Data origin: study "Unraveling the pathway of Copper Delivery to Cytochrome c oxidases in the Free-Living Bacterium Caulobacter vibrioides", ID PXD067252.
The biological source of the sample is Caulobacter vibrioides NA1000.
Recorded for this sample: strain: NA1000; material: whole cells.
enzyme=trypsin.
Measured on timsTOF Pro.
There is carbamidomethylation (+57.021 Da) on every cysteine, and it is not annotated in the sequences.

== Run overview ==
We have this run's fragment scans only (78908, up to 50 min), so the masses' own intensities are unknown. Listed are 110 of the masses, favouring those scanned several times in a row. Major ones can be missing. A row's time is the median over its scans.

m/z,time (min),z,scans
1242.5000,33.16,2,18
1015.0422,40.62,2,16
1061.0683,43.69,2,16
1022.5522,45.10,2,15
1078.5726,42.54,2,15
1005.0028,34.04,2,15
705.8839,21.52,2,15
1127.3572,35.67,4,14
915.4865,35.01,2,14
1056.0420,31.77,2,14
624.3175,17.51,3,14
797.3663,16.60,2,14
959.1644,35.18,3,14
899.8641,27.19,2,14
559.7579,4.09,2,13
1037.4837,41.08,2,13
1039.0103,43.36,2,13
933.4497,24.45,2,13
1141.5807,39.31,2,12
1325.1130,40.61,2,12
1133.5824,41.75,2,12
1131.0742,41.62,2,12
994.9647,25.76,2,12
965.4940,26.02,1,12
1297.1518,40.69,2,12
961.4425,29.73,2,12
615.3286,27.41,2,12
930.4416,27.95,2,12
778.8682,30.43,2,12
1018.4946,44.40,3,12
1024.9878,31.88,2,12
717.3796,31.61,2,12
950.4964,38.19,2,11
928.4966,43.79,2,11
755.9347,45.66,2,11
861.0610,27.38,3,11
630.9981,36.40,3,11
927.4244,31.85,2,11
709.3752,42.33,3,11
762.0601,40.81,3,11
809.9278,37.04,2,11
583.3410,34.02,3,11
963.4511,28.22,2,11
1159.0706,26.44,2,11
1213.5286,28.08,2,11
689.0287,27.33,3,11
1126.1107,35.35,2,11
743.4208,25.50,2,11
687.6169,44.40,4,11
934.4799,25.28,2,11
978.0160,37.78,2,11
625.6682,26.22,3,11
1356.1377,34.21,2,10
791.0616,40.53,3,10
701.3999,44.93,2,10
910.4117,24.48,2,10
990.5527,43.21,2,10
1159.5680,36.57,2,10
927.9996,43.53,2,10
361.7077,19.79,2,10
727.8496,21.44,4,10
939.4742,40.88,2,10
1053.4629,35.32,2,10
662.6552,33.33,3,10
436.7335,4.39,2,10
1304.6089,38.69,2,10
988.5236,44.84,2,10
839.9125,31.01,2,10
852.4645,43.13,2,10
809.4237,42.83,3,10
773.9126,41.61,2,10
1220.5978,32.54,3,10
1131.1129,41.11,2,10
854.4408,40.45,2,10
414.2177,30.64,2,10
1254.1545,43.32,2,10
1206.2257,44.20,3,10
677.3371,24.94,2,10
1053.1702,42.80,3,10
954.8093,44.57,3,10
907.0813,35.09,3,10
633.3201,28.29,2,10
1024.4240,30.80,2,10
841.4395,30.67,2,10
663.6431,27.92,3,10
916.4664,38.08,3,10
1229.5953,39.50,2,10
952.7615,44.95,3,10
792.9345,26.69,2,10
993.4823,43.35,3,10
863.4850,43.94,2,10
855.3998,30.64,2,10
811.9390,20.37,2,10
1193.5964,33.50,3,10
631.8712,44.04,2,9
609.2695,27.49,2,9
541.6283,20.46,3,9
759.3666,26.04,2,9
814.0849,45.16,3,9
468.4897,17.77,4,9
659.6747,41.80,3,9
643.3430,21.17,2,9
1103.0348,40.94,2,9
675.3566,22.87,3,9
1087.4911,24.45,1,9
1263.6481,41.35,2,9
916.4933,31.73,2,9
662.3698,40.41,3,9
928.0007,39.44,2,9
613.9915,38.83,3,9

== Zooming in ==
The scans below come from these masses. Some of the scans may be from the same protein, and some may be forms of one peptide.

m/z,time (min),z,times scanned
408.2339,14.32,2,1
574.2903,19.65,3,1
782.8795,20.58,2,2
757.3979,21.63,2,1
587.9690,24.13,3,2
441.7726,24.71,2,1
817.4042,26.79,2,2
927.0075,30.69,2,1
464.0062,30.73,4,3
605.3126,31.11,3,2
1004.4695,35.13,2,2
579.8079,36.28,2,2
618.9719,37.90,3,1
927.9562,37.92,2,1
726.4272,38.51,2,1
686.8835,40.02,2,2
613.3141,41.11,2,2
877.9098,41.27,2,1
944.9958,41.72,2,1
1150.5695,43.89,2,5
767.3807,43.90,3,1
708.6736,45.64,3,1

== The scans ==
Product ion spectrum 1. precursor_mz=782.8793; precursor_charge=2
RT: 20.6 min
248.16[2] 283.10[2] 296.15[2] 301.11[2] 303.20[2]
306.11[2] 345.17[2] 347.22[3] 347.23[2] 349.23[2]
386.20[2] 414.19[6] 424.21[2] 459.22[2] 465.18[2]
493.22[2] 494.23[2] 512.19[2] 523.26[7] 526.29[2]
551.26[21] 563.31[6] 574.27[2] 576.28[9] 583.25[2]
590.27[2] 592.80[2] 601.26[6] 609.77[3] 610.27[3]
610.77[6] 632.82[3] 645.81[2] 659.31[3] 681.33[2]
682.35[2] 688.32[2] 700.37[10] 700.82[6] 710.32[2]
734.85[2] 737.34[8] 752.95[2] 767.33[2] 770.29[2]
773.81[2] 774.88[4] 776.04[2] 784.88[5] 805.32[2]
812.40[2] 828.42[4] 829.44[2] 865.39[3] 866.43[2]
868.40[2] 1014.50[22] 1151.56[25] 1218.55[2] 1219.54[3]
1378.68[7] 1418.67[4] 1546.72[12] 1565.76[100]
Candidates, best first:
1) ADNIHWQHTDVTK (confidence 99%)
Peak labels: 248.16 y2, 283.10 b3-H2O, 347.23 y3, 386.20 a4, 414.19 b4, 493.22 b8-NH3++, 523.26 a5, 551.26 b5, 563.31 y5, 576.28 y9++, 601.26 b10-NH3++, 609.77 b10++, 610.27 b10++ 13C, 632.82 y10++, 659.31 b11++, 681.33 y11-NH3++, 682.35 y6-H2O, 700.37 y6, 700.82 b12-H2O++, 737.34 b6, 828.42 y7, 865.39 b7, 1014.50 y8, 1151.56 y9, 1218.55 b10, 1378.68 y11, 1418.67 b12

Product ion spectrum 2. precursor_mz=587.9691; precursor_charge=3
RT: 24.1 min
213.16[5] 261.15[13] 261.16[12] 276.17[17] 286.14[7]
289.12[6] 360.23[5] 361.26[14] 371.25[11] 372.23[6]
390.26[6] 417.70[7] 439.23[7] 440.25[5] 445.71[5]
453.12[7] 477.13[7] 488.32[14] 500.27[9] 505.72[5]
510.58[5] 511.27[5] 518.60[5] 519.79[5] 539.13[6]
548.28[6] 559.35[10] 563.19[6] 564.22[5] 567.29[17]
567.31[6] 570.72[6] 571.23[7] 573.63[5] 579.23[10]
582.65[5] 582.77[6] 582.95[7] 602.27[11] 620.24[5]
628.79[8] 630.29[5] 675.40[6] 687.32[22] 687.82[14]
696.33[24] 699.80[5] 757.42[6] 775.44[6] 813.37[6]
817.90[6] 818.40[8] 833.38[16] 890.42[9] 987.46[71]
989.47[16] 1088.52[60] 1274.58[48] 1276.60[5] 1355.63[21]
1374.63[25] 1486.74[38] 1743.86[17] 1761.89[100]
Candidates, best first:
1) KFIVADTPGHEQYTR (confidence 99%)
Peak labels: 213.16 internal-IV, 261.16 internal-FI, 276.17 b2, 286.14 internal-VAD, 361.26 a3, 371.25 b3-H2O, 372.23 b3-NH3, 439.23 y3, 445.71 y7++, 488.32 b4, 559.35 b5, 567.29 y4, 602.27 y10++, 628.79 y11-H2O++, 687.32 y12++, 696.33 y5, 757.42 b7-H2O, 775.44 b7, 833.38 y6, 890.42 y7, 987.46 y8, 1088.52 y9, 1274.58 y11, 1355.63 y12-H2O, 1486.74 b13, 1761.89 p

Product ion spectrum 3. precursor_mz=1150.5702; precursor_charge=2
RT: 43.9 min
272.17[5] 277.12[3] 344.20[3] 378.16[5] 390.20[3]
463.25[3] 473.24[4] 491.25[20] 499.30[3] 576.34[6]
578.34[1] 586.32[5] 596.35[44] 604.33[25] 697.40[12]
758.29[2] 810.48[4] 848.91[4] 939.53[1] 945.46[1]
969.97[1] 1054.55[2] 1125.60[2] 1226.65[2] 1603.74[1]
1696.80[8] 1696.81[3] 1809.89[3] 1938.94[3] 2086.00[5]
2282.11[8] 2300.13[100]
Candidates, best first:
1) LTFELPDEETADELTPNLPR (confidence 99%)
Peak labels: 272.17 y2, 277.12 internal-FE, 344.20 b3-H2O, 378.16 internal-TFE, 390.20 internal-FEL, 463.25 a4, 473.24 b4-H2O, 491.25 b4, 499.30 y4, 576.34 a5, 586.32 b5-H2O, 596.35 y5, 604.33 b5, 697.40 y6, 810.48 y7, 848.91 y15++, 939.53 y8, 945.46 b8, 969.97 y17++, 1054.55 y9, 1125.60 y10, 1226.65 y11, 1603.74 b14, 1696.80 y15, 1809.89 y16, 1938.94 y17, 2086.00 y18, 2300.13 p

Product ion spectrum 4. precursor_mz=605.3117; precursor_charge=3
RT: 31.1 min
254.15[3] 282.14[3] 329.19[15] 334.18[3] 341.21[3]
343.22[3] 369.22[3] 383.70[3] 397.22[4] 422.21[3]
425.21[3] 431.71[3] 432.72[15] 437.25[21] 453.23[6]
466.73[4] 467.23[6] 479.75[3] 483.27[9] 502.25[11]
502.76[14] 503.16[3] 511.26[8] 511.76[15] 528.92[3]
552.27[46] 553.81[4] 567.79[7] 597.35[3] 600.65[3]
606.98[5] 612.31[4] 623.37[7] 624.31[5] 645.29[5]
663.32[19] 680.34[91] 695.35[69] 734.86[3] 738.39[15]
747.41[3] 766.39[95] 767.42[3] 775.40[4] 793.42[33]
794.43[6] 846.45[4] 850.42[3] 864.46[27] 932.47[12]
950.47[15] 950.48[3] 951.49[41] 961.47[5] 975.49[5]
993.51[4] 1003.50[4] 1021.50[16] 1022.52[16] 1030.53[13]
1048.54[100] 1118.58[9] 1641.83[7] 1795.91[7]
Candidates, best first:
1) ATRPGPDAPSAIQDYVR (confidence 99%)
Peak labels: 329.19 b3, 383.70 b8++, 397.22 y6++, 437.25 y3, 466.73 b10-H2O++, 467.23 b10-NH3++, 483.27 b5, 502.25 b11-H2O++, 511.26 b11++, 552.27 y4, 567.79 b12++, 663.32 y5-NH3, 680.34 y5, 695.35 b7, 734.86 y14-NH3++, 738.39 a8, 766.39 b8, 775.40 y6-H2O, 793.42 y6, 846.45 y7-H2O, 864.46 y7, 932.47 b10-H2O, 950.47 b10, 951.49 y8, 993.51 a11, 1003.50 b11-H2O, 1021.50 b11, 1030.53 y9-H2O, 1048.54 y9, 1641.83 y15

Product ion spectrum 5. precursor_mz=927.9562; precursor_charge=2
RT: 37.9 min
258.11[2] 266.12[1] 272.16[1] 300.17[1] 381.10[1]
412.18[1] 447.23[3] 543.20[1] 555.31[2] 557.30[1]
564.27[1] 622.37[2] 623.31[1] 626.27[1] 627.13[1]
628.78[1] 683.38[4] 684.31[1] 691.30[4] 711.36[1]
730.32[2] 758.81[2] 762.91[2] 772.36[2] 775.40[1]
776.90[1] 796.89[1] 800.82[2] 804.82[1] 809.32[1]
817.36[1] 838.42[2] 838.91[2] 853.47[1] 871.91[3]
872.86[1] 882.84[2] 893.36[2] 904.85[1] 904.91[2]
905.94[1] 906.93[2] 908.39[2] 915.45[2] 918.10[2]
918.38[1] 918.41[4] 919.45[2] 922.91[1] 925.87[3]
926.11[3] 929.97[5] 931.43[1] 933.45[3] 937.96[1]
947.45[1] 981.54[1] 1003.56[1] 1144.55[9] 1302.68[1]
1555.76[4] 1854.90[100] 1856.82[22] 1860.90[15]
Candidates, best first:
1) LWFYTPDKLSQEDGR (confidence 90%)
Peak labels: 300.17 b2, 447.23 b3, 564.27 y10-NH3++, 623.31 y11++, 691.30 y6, 711.36 b5, 915.45 y8-NH3, 919.45 p-NH3++, 1144.55 y10, 1555.76 y13, 1854.90 p

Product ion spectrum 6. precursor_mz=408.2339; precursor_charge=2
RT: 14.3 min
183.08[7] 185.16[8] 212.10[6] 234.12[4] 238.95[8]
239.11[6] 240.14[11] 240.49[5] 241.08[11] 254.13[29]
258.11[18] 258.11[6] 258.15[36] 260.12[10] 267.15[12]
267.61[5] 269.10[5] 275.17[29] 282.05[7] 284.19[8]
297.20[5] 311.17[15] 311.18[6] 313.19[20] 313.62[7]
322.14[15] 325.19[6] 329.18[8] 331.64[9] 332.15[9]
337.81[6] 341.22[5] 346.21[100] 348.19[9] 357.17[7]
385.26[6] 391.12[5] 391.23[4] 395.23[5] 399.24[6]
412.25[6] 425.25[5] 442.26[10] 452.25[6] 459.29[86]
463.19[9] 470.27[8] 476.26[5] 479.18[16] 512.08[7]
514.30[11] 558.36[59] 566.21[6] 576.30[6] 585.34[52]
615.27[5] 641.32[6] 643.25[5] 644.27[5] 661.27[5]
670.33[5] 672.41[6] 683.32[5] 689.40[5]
Candidates, best first:
1) EQVIAQK (confidence 98%)
Peak labels: 241.08 b2-NH3, 258.11 b2, 258.15 y2-NH3, 275.17 y2, 313.19 internal-IAQ, 329.18 a3, 341.22 internal-QVI, 346.21 y3, 357.17 b3, 412.25 internal-QVIA, 442.26 y4-NH3, 452.25 b4-H2O, 459.29 y4, 470.27 b4, 558.36 y5

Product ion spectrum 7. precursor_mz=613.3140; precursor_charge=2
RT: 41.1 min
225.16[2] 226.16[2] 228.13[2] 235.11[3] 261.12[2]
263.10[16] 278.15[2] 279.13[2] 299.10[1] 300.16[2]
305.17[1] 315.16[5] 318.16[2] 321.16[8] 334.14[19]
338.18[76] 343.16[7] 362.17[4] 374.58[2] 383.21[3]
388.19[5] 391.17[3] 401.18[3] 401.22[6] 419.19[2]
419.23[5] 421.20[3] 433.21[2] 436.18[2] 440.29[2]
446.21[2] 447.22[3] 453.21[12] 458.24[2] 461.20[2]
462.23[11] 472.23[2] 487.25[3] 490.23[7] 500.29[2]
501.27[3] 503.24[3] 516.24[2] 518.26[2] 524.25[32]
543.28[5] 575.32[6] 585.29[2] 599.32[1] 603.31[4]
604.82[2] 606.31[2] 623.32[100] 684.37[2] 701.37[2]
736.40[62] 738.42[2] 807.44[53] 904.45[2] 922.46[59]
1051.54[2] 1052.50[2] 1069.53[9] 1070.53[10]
Candidates, best first:
1) GVFDAIVADYR (confidence 99%)
Peak labels: 263.10 internal-FD, 300.16 internal-DAI, 321.16 y2-NH3, 334.14 internal-FDA, 338.18 y2, 362.17 internal-VFD, 401.18 b4-H2O, 419.19 b4, 436.18 y3-NH3, 447.22 internal-FDAI, 453.21 y3, 462.23 a5, 490.23 b5, 524.25 y4, 575.32 a6, 603.31 b6, 623.32 y5, 684.37 b7-H2O, 736.40 y6, 807.44 y7, 904.45 y8-H2O, 922.46 y8, 1052.50 y9-NH3, 1069.53 y9, 1070.53 y9 13C

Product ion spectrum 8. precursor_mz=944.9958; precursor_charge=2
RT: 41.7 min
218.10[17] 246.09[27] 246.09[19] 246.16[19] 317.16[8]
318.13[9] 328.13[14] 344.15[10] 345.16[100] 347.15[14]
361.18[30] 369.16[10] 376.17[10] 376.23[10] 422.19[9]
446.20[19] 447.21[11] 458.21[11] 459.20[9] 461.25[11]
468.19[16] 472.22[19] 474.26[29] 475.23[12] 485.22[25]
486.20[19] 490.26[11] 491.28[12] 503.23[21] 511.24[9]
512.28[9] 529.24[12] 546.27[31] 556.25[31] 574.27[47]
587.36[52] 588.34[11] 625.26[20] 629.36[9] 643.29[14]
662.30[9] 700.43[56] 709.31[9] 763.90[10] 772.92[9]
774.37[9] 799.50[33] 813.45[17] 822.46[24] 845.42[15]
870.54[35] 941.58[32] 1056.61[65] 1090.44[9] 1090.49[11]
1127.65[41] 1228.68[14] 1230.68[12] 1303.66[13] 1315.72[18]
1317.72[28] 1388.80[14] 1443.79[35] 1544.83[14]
Candidates, best first:
1) NMVTGASTADAAVILIDAR (confidence 99%)
Peak labels: 218.10 a2, 246.09 b2, 246.16 y2, 317.16 a3, 328.13 b3-NH3, 345.16 b3, 361.18 y3, 446.20 b4, 474.26 y4, 475.23 a5, 485.22 b5-H2O, 486.20 b5-NH3, 503.23 b5, 546.27 a6, 556.25 b6-H2O, 574.27 b6, 587.36 y5, 643.29 b7-H2O, 700.43 y6, 763.90 y16-H2O++, 772.92 y16++, 799.50 y7, 813.45 y17-H2O++, 822.46 y17++, 870.54 y8, 941.58 y9, 1056.61 y10, 1090.49 b12, 1127.65 y11, 1228.68 y12, 1315.72 y13, 1443.79 y15, 1544.83 y16

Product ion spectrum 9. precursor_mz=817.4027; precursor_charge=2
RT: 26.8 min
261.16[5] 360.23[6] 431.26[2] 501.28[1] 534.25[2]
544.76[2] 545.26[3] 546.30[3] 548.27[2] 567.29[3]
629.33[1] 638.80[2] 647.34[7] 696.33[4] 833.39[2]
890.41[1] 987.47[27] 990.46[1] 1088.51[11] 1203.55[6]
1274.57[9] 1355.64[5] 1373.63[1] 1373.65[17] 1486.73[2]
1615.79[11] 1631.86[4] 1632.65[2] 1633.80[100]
Compared with scan 2, this peptide measures about 128.09 Da lighter. The peaks in common include scan 2's y4, y5, y6, y7, y8, y9 and y11. Moved by the same mass: scan 2's b4 to 360.23 (b3 here), b5 to 431.26 (b4 here), b7 to 647.34 (b6 here).
Candidates, best first:
1) FIVADTPGHEQYTR (confidence 99%)
Peak labels: 261.16 b2, 360.23 b3, 431.26 b4, 534.25 b10++, 544.76 y9++, 545.26 y9++ 13C, 546.30 b5, 567.29 y4, 629.33 b6-H2O, 647.34 b6, 696.33 y5, 833.39 y6, 890.41 y7, 987.47 y8, 1088.51 y9, 1203.55 y10, 1274.57 y11, 1355.64 y12-H2O, 1373.65 y12, 1486.73 y13, 1633.80 p

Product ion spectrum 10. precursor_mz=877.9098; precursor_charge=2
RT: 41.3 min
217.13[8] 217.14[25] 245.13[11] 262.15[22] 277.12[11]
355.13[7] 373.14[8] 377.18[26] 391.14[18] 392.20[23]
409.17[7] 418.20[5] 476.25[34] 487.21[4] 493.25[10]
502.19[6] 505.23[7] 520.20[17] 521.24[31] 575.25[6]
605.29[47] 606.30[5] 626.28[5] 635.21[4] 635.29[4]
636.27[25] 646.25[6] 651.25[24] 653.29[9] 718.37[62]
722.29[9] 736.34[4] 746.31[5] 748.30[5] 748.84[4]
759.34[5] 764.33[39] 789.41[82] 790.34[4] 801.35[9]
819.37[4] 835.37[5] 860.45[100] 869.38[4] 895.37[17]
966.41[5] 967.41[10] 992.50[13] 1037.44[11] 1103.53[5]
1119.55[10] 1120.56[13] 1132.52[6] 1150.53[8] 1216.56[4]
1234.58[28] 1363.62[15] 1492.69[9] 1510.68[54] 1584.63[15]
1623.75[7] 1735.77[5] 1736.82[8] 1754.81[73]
Candidates, best first:
1) MIFEDQMAALEVDSR (confidence 99%)
Peak labels: 217.14 a2, 245.13 b2, 262.15 y2, 277.12 internal-FE, 355.13 internal-EDQ-H2O, 373.14 internal-EDQ, 377.18 y3, 392.20 b3, 476.25 y4, 493.25 a4, 505.23 internal-IFED, 520.20 internal-FEDQ, 521.24 b4, 605.29 y5, 636.27 b5, 718.37 y6, 746.31 b6-H2O, 764.33 b6, 789.41 y7, 860.45 y8, 895.37 b7, 966.41 b8, 1037.44 b9, 1119.55 y10, 1120.56 y10 13C, 1132.52 b10-H2O, 1150.53 b10, 1216.56 y11-H2O, 1234.58 y11, 1363.62 y12, 1492.69 y13-H2O, 1510.68 y13, 1623.75 y14, 1754.81 p

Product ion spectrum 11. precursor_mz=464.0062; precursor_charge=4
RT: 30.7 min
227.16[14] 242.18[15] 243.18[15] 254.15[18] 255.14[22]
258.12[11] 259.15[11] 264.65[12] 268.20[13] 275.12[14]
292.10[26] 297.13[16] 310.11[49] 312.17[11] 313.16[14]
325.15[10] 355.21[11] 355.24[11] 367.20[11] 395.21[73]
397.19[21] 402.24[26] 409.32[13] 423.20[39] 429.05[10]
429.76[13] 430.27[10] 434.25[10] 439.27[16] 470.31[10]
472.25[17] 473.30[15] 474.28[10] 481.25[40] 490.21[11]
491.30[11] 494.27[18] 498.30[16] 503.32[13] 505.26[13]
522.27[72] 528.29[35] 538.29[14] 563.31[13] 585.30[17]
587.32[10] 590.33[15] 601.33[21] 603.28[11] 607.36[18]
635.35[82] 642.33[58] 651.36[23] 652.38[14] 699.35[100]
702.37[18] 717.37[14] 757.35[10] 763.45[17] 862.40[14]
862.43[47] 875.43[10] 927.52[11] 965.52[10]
Candidates, best first:
1) HGDIVLKPLYGGGGSGVAR (confidence 90%)
Peak labels: 242.18 internal-LK, 264.65 y6-H2O++, 292.10 b3-H2O, 310.11 b3, 395.21 a4, 402.24 y4, 423.20 b4, 472.25 y5-NH3, 494.27 a5, 522.27 b5, 528.29 y6-H2O, 585.30 y7-H2O, 601.33 y13-NH3++, 635.35 b6, 642.33 y8-H2O, 699.35 y9-H2O, 717.37 y9, 763.45 b7, 862.43 y10-H2O

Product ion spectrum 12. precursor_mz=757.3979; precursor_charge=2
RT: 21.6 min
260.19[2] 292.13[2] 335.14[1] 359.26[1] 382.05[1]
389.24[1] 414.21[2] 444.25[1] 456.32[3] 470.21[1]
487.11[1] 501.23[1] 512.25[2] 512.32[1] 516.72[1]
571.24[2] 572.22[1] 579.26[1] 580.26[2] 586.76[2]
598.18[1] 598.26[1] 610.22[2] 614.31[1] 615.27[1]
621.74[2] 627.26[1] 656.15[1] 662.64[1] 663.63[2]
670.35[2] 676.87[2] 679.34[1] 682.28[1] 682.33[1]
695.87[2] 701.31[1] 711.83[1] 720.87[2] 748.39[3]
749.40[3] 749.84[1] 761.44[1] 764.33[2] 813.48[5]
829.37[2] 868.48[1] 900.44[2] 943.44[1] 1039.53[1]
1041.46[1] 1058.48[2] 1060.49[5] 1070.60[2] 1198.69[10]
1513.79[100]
Candidates, best first:
1) DAEKGAEGAAGTPVIK (confidence 50%)
2) EGEKGAEGAAGTPVIK (confidence 40%)
Peak labels under the best match: 260.19 y2, 359.26 y3, 456.32 y4, 470.21 b11-H2O++, 501.23 b5, 701.31 b7, 748.39 p-H2O++, 813.48 y9, 829.37 b9, 1041.46 b12-NH3, 1058.48 b12, 1070.60 y12, 1198.69 y13, 1513.79 p

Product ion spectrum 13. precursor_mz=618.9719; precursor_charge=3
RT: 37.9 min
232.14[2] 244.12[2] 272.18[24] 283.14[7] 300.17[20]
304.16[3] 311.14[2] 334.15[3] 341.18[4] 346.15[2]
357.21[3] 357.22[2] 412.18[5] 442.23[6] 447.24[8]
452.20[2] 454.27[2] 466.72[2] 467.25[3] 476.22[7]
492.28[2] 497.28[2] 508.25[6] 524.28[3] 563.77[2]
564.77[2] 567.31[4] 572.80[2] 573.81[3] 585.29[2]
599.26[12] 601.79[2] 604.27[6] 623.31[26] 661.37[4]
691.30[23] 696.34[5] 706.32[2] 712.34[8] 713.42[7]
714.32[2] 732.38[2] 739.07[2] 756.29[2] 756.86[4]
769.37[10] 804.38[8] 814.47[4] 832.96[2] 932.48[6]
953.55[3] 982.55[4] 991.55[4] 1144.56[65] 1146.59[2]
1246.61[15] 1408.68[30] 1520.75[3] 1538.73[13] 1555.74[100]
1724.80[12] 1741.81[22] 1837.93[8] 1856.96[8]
Same neutral mass as scan 5, at another charge and at about the same time. Shared peaks include scan 5's b2, b3, y6, y10, y11++ and y13.
Candidates, best first:
1) LWFYTPDKLSQEDGR (confidence 99%)
Peak labels: 232.14 y2, 272.18 a2, 283.14 internal-FY-CO, 300.17 b2, 311.14 internal-FY, 341.18 internal-PDK, 412.18 internal-FYT, 447.24 b3, 476.22 y4, 563.77 y10-H2O++, 604.27 y5, 623.31 y11++, 691.30 y6, 769.37 y13-H2O++, 804.38 y7, 932.48 y8, 1144.56 y10, 1146.59 b9-H2O, 1408.68 y12, 1538.73 y13-NH3, 1555.74 y13, 1724.80 y14-NH3, 1741.81 y14

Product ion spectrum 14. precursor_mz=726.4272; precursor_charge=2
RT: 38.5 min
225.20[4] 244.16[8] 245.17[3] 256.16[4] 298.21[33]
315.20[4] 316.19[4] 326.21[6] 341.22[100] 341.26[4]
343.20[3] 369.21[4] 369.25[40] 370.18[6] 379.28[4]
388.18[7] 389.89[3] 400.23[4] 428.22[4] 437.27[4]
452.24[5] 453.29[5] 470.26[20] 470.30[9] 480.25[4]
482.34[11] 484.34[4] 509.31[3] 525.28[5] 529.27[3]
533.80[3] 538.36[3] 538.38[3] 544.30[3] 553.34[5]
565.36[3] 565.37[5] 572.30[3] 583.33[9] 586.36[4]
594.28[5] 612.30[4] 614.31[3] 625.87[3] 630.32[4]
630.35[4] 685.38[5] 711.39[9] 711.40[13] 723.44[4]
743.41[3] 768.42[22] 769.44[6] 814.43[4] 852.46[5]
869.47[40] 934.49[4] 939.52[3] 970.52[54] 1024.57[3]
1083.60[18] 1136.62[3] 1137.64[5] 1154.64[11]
Candidates, best first:
1) AILALTTGGAIEPPK (confidence 99%)
Peak labels: 244.16 y2, 298.21 b3, 341.22 y3, 341.26 a4, 369.25 b4, 452.24 y4-H2O, 470.26 y4, 482.34 b5, 533.80 y11-NH3++, 565.37 b6-H2O, 583.33 y5, 711.40 y7, 723.44 b8-H2O, 768.42 y8, 869.47 y9, 970.52 y10, 1083.60 y11, 1136.62 y12-H2O, 1154.64 y12

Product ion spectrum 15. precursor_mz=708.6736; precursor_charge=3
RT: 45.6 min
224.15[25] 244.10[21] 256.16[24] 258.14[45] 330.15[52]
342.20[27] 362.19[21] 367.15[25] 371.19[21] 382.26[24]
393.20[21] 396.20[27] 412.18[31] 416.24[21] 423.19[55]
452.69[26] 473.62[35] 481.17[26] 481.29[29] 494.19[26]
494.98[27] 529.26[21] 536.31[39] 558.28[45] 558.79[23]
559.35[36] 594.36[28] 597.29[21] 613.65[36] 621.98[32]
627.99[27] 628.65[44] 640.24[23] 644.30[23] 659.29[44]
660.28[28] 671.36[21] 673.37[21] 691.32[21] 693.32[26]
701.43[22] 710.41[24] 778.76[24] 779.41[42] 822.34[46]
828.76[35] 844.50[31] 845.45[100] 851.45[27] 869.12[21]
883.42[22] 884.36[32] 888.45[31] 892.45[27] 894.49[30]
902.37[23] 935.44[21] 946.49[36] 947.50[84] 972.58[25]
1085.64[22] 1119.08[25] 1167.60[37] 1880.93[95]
Candidates, best first:
1) QDPPFDMAYITATHFLEK (confidence 90%)
Peak labels: 244.10 b2, 258.14 y2-H2O, 536.31 y4, 659.29 internal-PPFDMA, 673.37 y5, 845.45 y7, 884.36 b8-H2O, 892.45 y15++, 902.37 b8, 946.49 y8, 1880.93 y16

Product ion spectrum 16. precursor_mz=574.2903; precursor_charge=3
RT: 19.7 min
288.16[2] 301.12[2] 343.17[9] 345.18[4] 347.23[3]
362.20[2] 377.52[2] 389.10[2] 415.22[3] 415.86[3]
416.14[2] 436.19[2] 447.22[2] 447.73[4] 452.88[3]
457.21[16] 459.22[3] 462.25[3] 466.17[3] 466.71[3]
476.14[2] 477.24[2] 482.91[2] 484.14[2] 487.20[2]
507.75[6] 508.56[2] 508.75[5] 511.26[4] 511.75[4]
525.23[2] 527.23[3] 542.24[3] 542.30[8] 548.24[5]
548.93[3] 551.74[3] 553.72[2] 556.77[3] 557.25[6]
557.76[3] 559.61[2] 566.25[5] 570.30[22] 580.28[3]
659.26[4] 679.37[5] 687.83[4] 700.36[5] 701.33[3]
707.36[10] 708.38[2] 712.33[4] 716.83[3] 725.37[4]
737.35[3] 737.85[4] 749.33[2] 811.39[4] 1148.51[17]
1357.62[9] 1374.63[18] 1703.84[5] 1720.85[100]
Compared with scan 1, this peptide measures about 156.11 Da heavier. The peaks in common include scan 1's y3 and y6. Moved by the same mass, divided by the ion's charge: scan 1's b4 to 570.30 (b5 here), b5 to 707.36 (b6 here), b11++ to 737.35 (b12++ here).
Candidates, best first:
1) RADNIHWQHTDVTK (confidence 99%)
Peak labels: 343.17 b3, 345.18 b6-H2O++, 347.23 y3, 447.22 b7++, 457.21 b4, 462.25 y4, 507.75 y8++, 511.26 b8++, 542.30 a5, 570.30 b5, 700.36 y6, 707.36 b6, 737.35 b12++, 737.85 b12++ 13C, 811.39 y7-NH3, 1374.63 b11, 1720.85 p

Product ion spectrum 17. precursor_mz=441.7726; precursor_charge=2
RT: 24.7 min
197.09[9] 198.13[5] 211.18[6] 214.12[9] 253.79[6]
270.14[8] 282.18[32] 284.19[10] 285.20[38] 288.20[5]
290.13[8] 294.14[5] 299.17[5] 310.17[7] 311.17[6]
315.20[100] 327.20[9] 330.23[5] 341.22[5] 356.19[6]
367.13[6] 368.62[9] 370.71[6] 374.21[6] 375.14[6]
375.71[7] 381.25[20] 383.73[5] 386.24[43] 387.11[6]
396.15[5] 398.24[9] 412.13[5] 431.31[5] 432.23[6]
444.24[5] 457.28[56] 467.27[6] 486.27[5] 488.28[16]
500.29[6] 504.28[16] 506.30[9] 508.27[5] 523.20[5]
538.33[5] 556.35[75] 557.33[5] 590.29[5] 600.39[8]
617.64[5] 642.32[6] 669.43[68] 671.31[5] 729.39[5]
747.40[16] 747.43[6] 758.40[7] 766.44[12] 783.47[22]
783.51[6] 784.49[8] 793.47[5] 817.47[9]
Candidates, best first:
1) VNLVAAPAK (confidence 99%)
Peak labels: 197.09 b2-NH3, 214.12 b2, 310.17 b3-NH3, 311.17 internal-AAPA, 315.20 y3, 327.20 b3, 383.73 y8-NH3++, 386.24 y4, 457.28 y5, 556.35 y6, 669.43 y7, 766.44 y8-NH3, 783.47 y8

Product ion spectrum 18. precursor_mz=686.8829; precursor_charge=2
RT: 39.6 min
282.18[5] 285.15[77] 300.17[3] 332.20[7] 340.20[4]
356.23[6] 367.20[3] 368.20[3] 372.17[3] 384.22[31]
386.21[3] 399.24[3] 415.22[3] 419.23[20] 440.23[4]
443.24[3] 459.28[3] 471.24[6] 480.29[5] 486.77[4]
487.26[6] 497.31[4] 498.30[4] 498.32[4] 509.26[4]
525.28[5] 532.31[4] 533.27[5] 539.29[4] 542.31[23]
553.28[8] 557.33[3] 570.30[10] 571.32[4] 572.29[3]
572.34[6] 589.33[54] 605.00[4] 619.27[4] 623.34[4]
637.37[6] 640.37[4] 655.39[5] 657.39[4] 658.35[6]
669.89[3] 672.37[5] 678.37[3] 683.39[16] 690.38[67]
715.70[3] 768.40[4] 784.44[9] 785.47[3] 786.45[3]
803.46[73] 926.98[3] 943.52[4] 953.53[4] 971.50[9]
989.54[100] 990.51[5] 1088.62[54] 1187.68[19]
Candidates, best first:
1) GQVVWLTGLSGAGK (confidence 99%)
Peak labels: 285.15 b3, 300.17 internal-WL, 332.20 y4, 356.23 a4, 367.20 b4-NH3, 384.22 b4, 399.24 internal-VWL, 419.23 y5, 486.77 y10-NH3++, 532.31 y6, 542.31 a5, 553.28 b5-NH3, 570.30 b5, 571.32 y7-H2O, 589.33 y7, 655.39 a6, 672.37 y8-H2O, 678.37 p-NH3++, 683.39 b6, 690.38 y8, 784.44 b7, 803.46 y9, 989.54 y10, 1088.62 y11, 1187.68 y12

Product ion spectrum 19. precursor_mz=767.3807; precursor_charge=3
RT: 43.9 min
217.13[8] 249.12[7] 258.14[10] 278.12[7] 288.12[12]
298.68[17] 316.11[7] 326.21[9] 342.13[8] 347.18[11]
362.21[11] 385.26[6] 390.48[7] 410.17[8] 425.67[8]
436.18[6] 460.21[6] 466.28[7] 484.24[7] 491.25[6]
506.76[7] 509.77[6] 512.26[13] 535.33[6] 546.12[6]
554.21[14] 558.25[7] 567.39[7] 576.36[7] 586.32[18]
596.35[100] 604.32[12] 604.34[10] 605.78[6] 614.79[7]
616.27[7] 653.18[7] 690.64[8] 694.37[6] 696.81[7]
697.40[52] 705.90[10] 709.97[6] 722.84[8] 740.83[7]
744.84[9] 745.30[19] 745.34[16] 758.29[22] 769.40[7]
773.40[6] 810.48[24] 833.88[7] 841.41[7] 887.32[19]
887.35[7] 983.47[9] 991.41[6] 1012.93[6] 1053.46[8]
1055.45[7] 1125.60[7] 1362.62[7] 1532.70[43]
Same neutral mass as scan 3, at another charge and at about the same time. Recurring here: scan 3's b4, b5, y5, y6, y7 and y10.
Candidates, best first:
1) LTFELPDEETADELTPNLPR (confidence 90%)
Peak labels: 298.68 y5++, 316.11 internal-ADE, 362.21 b3, 385.26 y3, 491.25 b4, 586.32 b5-H2O, 596.35 y5, 604.34 b5, 697.40 y6, 810.48 y7, 1125.60 y10

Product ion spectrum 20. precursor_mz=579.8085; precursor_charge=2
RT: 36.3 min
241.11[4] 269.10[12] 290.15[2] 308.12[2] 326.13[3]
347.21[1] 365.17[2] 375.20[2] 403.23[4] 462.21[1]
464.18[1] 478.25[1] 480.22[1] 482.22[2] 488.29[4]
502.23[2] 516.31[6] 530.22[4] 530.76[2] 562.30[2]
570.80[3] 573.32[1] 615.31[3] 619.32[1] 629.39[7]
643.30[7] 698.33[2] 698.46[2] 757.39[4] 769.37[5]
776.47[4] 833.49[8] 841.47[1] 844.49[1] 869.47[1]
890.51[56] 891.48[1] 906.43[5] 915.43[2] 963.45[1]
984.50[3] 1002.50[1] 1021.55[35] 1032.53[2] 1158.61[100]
Candidates, best first:
1) HMGGFILIDR (confidence 99%)
Peak labels: 241.11 a2, 269.10 b2, 290.15 y2, 308.12 b3-H2O, 326.13 b3, 403.23 y3, 516.31 y4, 530.22 b5, 570.80 p-H2O++, 615.31 a6, 629.39 y5, 643.30 b6, 776.47 y6, 833.49 y7, 869.47 b8, 890.51 y8, 984.50 b9, 1021.55 y9, 1158.61 p
Further peaks fit a co-eluting peptide: VTFLDTPGHAAFSSMR (3+), giving 480.22 y4, 698.33 y6, 769.37 y7, 906.43 y8, 963.45 y9

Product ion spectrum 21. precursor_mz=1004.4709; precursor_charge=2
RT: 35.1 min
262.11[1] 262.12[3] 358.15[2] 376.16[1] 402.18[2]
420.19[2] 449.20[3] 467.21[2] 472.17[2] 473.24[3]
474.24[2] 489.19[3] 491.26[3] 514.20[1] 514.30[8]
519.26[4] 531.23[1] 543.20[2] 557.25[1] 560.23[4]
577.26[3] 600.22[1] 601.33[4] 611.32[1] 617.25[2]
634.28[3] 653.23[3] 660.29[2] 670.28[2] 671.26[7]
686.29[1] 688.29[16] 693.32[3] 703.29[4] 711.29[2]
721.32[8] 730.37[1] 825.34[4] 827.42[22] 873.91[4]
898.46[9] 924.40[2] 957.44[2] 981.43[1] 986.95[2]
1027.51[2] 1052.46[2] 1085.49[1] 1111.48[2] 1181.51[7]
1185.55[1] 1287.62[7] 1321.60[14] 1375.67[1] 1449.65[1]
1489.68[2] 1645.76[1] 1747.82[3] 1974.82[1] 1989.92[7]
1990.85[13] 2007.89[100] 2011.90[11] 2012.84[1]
Candidates, best first:
1) NFTGVDSPYEAPESPELR (confidence 99%)
Peak labels: 262.12 b2, 402.18 b4-H2O, 420.19 b4, 491.26 a5, 514.30 y4, 519.26 b5, 601.33 y5, 617.25 b6-NH3, 634.28 b6, 693.32 a7, 721.32 b7, 730.37 y6, 827.42 y7, 873.91 y16++, 898.46 y8, 981.43 b9, 1027.51 y9, 1181.51 b11, 1287.62 y11, 1489.68 y13, 1645.76 y15
Further peaks fit a co-eluting peptide: MGWNAQPTAQVNFDNCR (2+), giving 489.19 b4, 560.23 b5, 688.29 b6, 711.29 y5, 924.40 y7, 1052.46 y8, 1085.49 b10, 1321.60 y11, 1449.65 y12

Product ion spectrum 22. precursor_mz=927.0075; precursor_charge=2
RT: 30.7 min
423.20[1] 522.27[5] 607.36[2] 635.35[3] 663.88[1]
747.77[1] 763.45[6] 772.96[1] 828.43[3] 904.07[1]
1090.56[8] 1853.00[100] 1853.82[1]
Same neutral mass as scan 11, at another charge and at about the same time. Shared peaks include scan 11's b4, b5, b6 and b7.
Candidates, best first:
1) HGDIVLKPLYGGGGSGVAR (confidence 60%)
Peak labels: 423.20 b4, 522.27 b5, 635.35 b6, 763.45 b7, 1090.56 y12, 1853.00 p

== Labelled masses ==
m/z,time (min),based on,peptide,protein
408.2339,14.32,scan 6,EQVIAQK,gshB
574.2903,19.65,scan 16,RADNIHWQHTDVTK,cysC
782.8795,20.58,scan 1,ADNIHWQHTDVTK,cysC
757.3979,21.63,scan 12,DAEKGAEGAAGTPVIK (uncertain),-
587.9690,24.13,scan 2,KFIVADTPGHEQYTR,cysC
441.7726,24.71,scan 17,VNLVAAPAK,fliL
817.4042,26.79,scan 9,FIVADTPGHEQYTR,cysC
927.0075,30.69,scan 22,HGDIVLKPLYGGGGSGVAR (uncertain),"gshB, if the peptide is right"
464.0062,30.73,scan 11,HGDIVLKPLYGGGGSGVAR,gshB
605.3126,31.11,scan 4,ATRPGPDAPSAIQDYVR,AAA-family ATPase (A0A0H3CBU4)
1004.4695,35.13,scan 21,NFTGVDSPYEAPESPELR,cysC
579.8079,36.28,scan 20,HMGGFILIDR,cysC
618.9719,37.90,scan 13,LWFYTPDKLSQEDGR,gshB
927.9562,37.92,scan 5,LWFYTPDKLSQEDGR,gshB
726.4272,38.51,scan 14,AILALTTGGAIEPPK,AAA-family ATPase (A0A0H3CBU4)
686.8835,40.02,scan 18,GQVVWLTGLSGAGK,cysC
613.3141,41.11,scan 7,GVFDAIVADYR,cysC
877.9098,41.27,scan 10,MIFEDQMAALEVDSR,cysC
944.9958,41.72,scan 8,NMVTGASTADAAVILIDAR,cysC
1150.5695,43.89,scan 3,LTFELPDEETADELTPNLPR,fliL
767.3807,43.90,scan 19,LTFELPDEETADELTPNLPR,fliL
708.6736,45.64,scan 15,QDPPFDMAYITATHFLEK,gshB

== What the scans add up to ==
- Scans 1, 2, 7, 8, 9, 10, 16, 18, 20 and 21: 10 peptides of Multifunctional fusion protein (cysC, A0A0H3C9Q7). These scans cover residues 50-64, 105-138, 175-185, 410-419, 436-449, 460-473 and 590-607 of its 635 residues.
- Scans 3, 17 and 19: 2 peptides of Flagellar FliL protein (fliL, B8GXB6). These scans cover residues 132-151 and 185-193 of its 205 residues.
- Scans 4 and 14: 2 peptides of AAA-family ATPase (CCNA_02917, A0A0H3CBU4). These scans cover residues 197-211 and 245-261 of its 335 residues.
- Scans 5, 6, 11, 13 and 15: 4 peptides of Glutathione synthetase (gshB, Q9ABS9). These scans cover residues 36-50, 89-106, 155-173 and 194-200 of its 317 residues. Scan 22 may belong here too.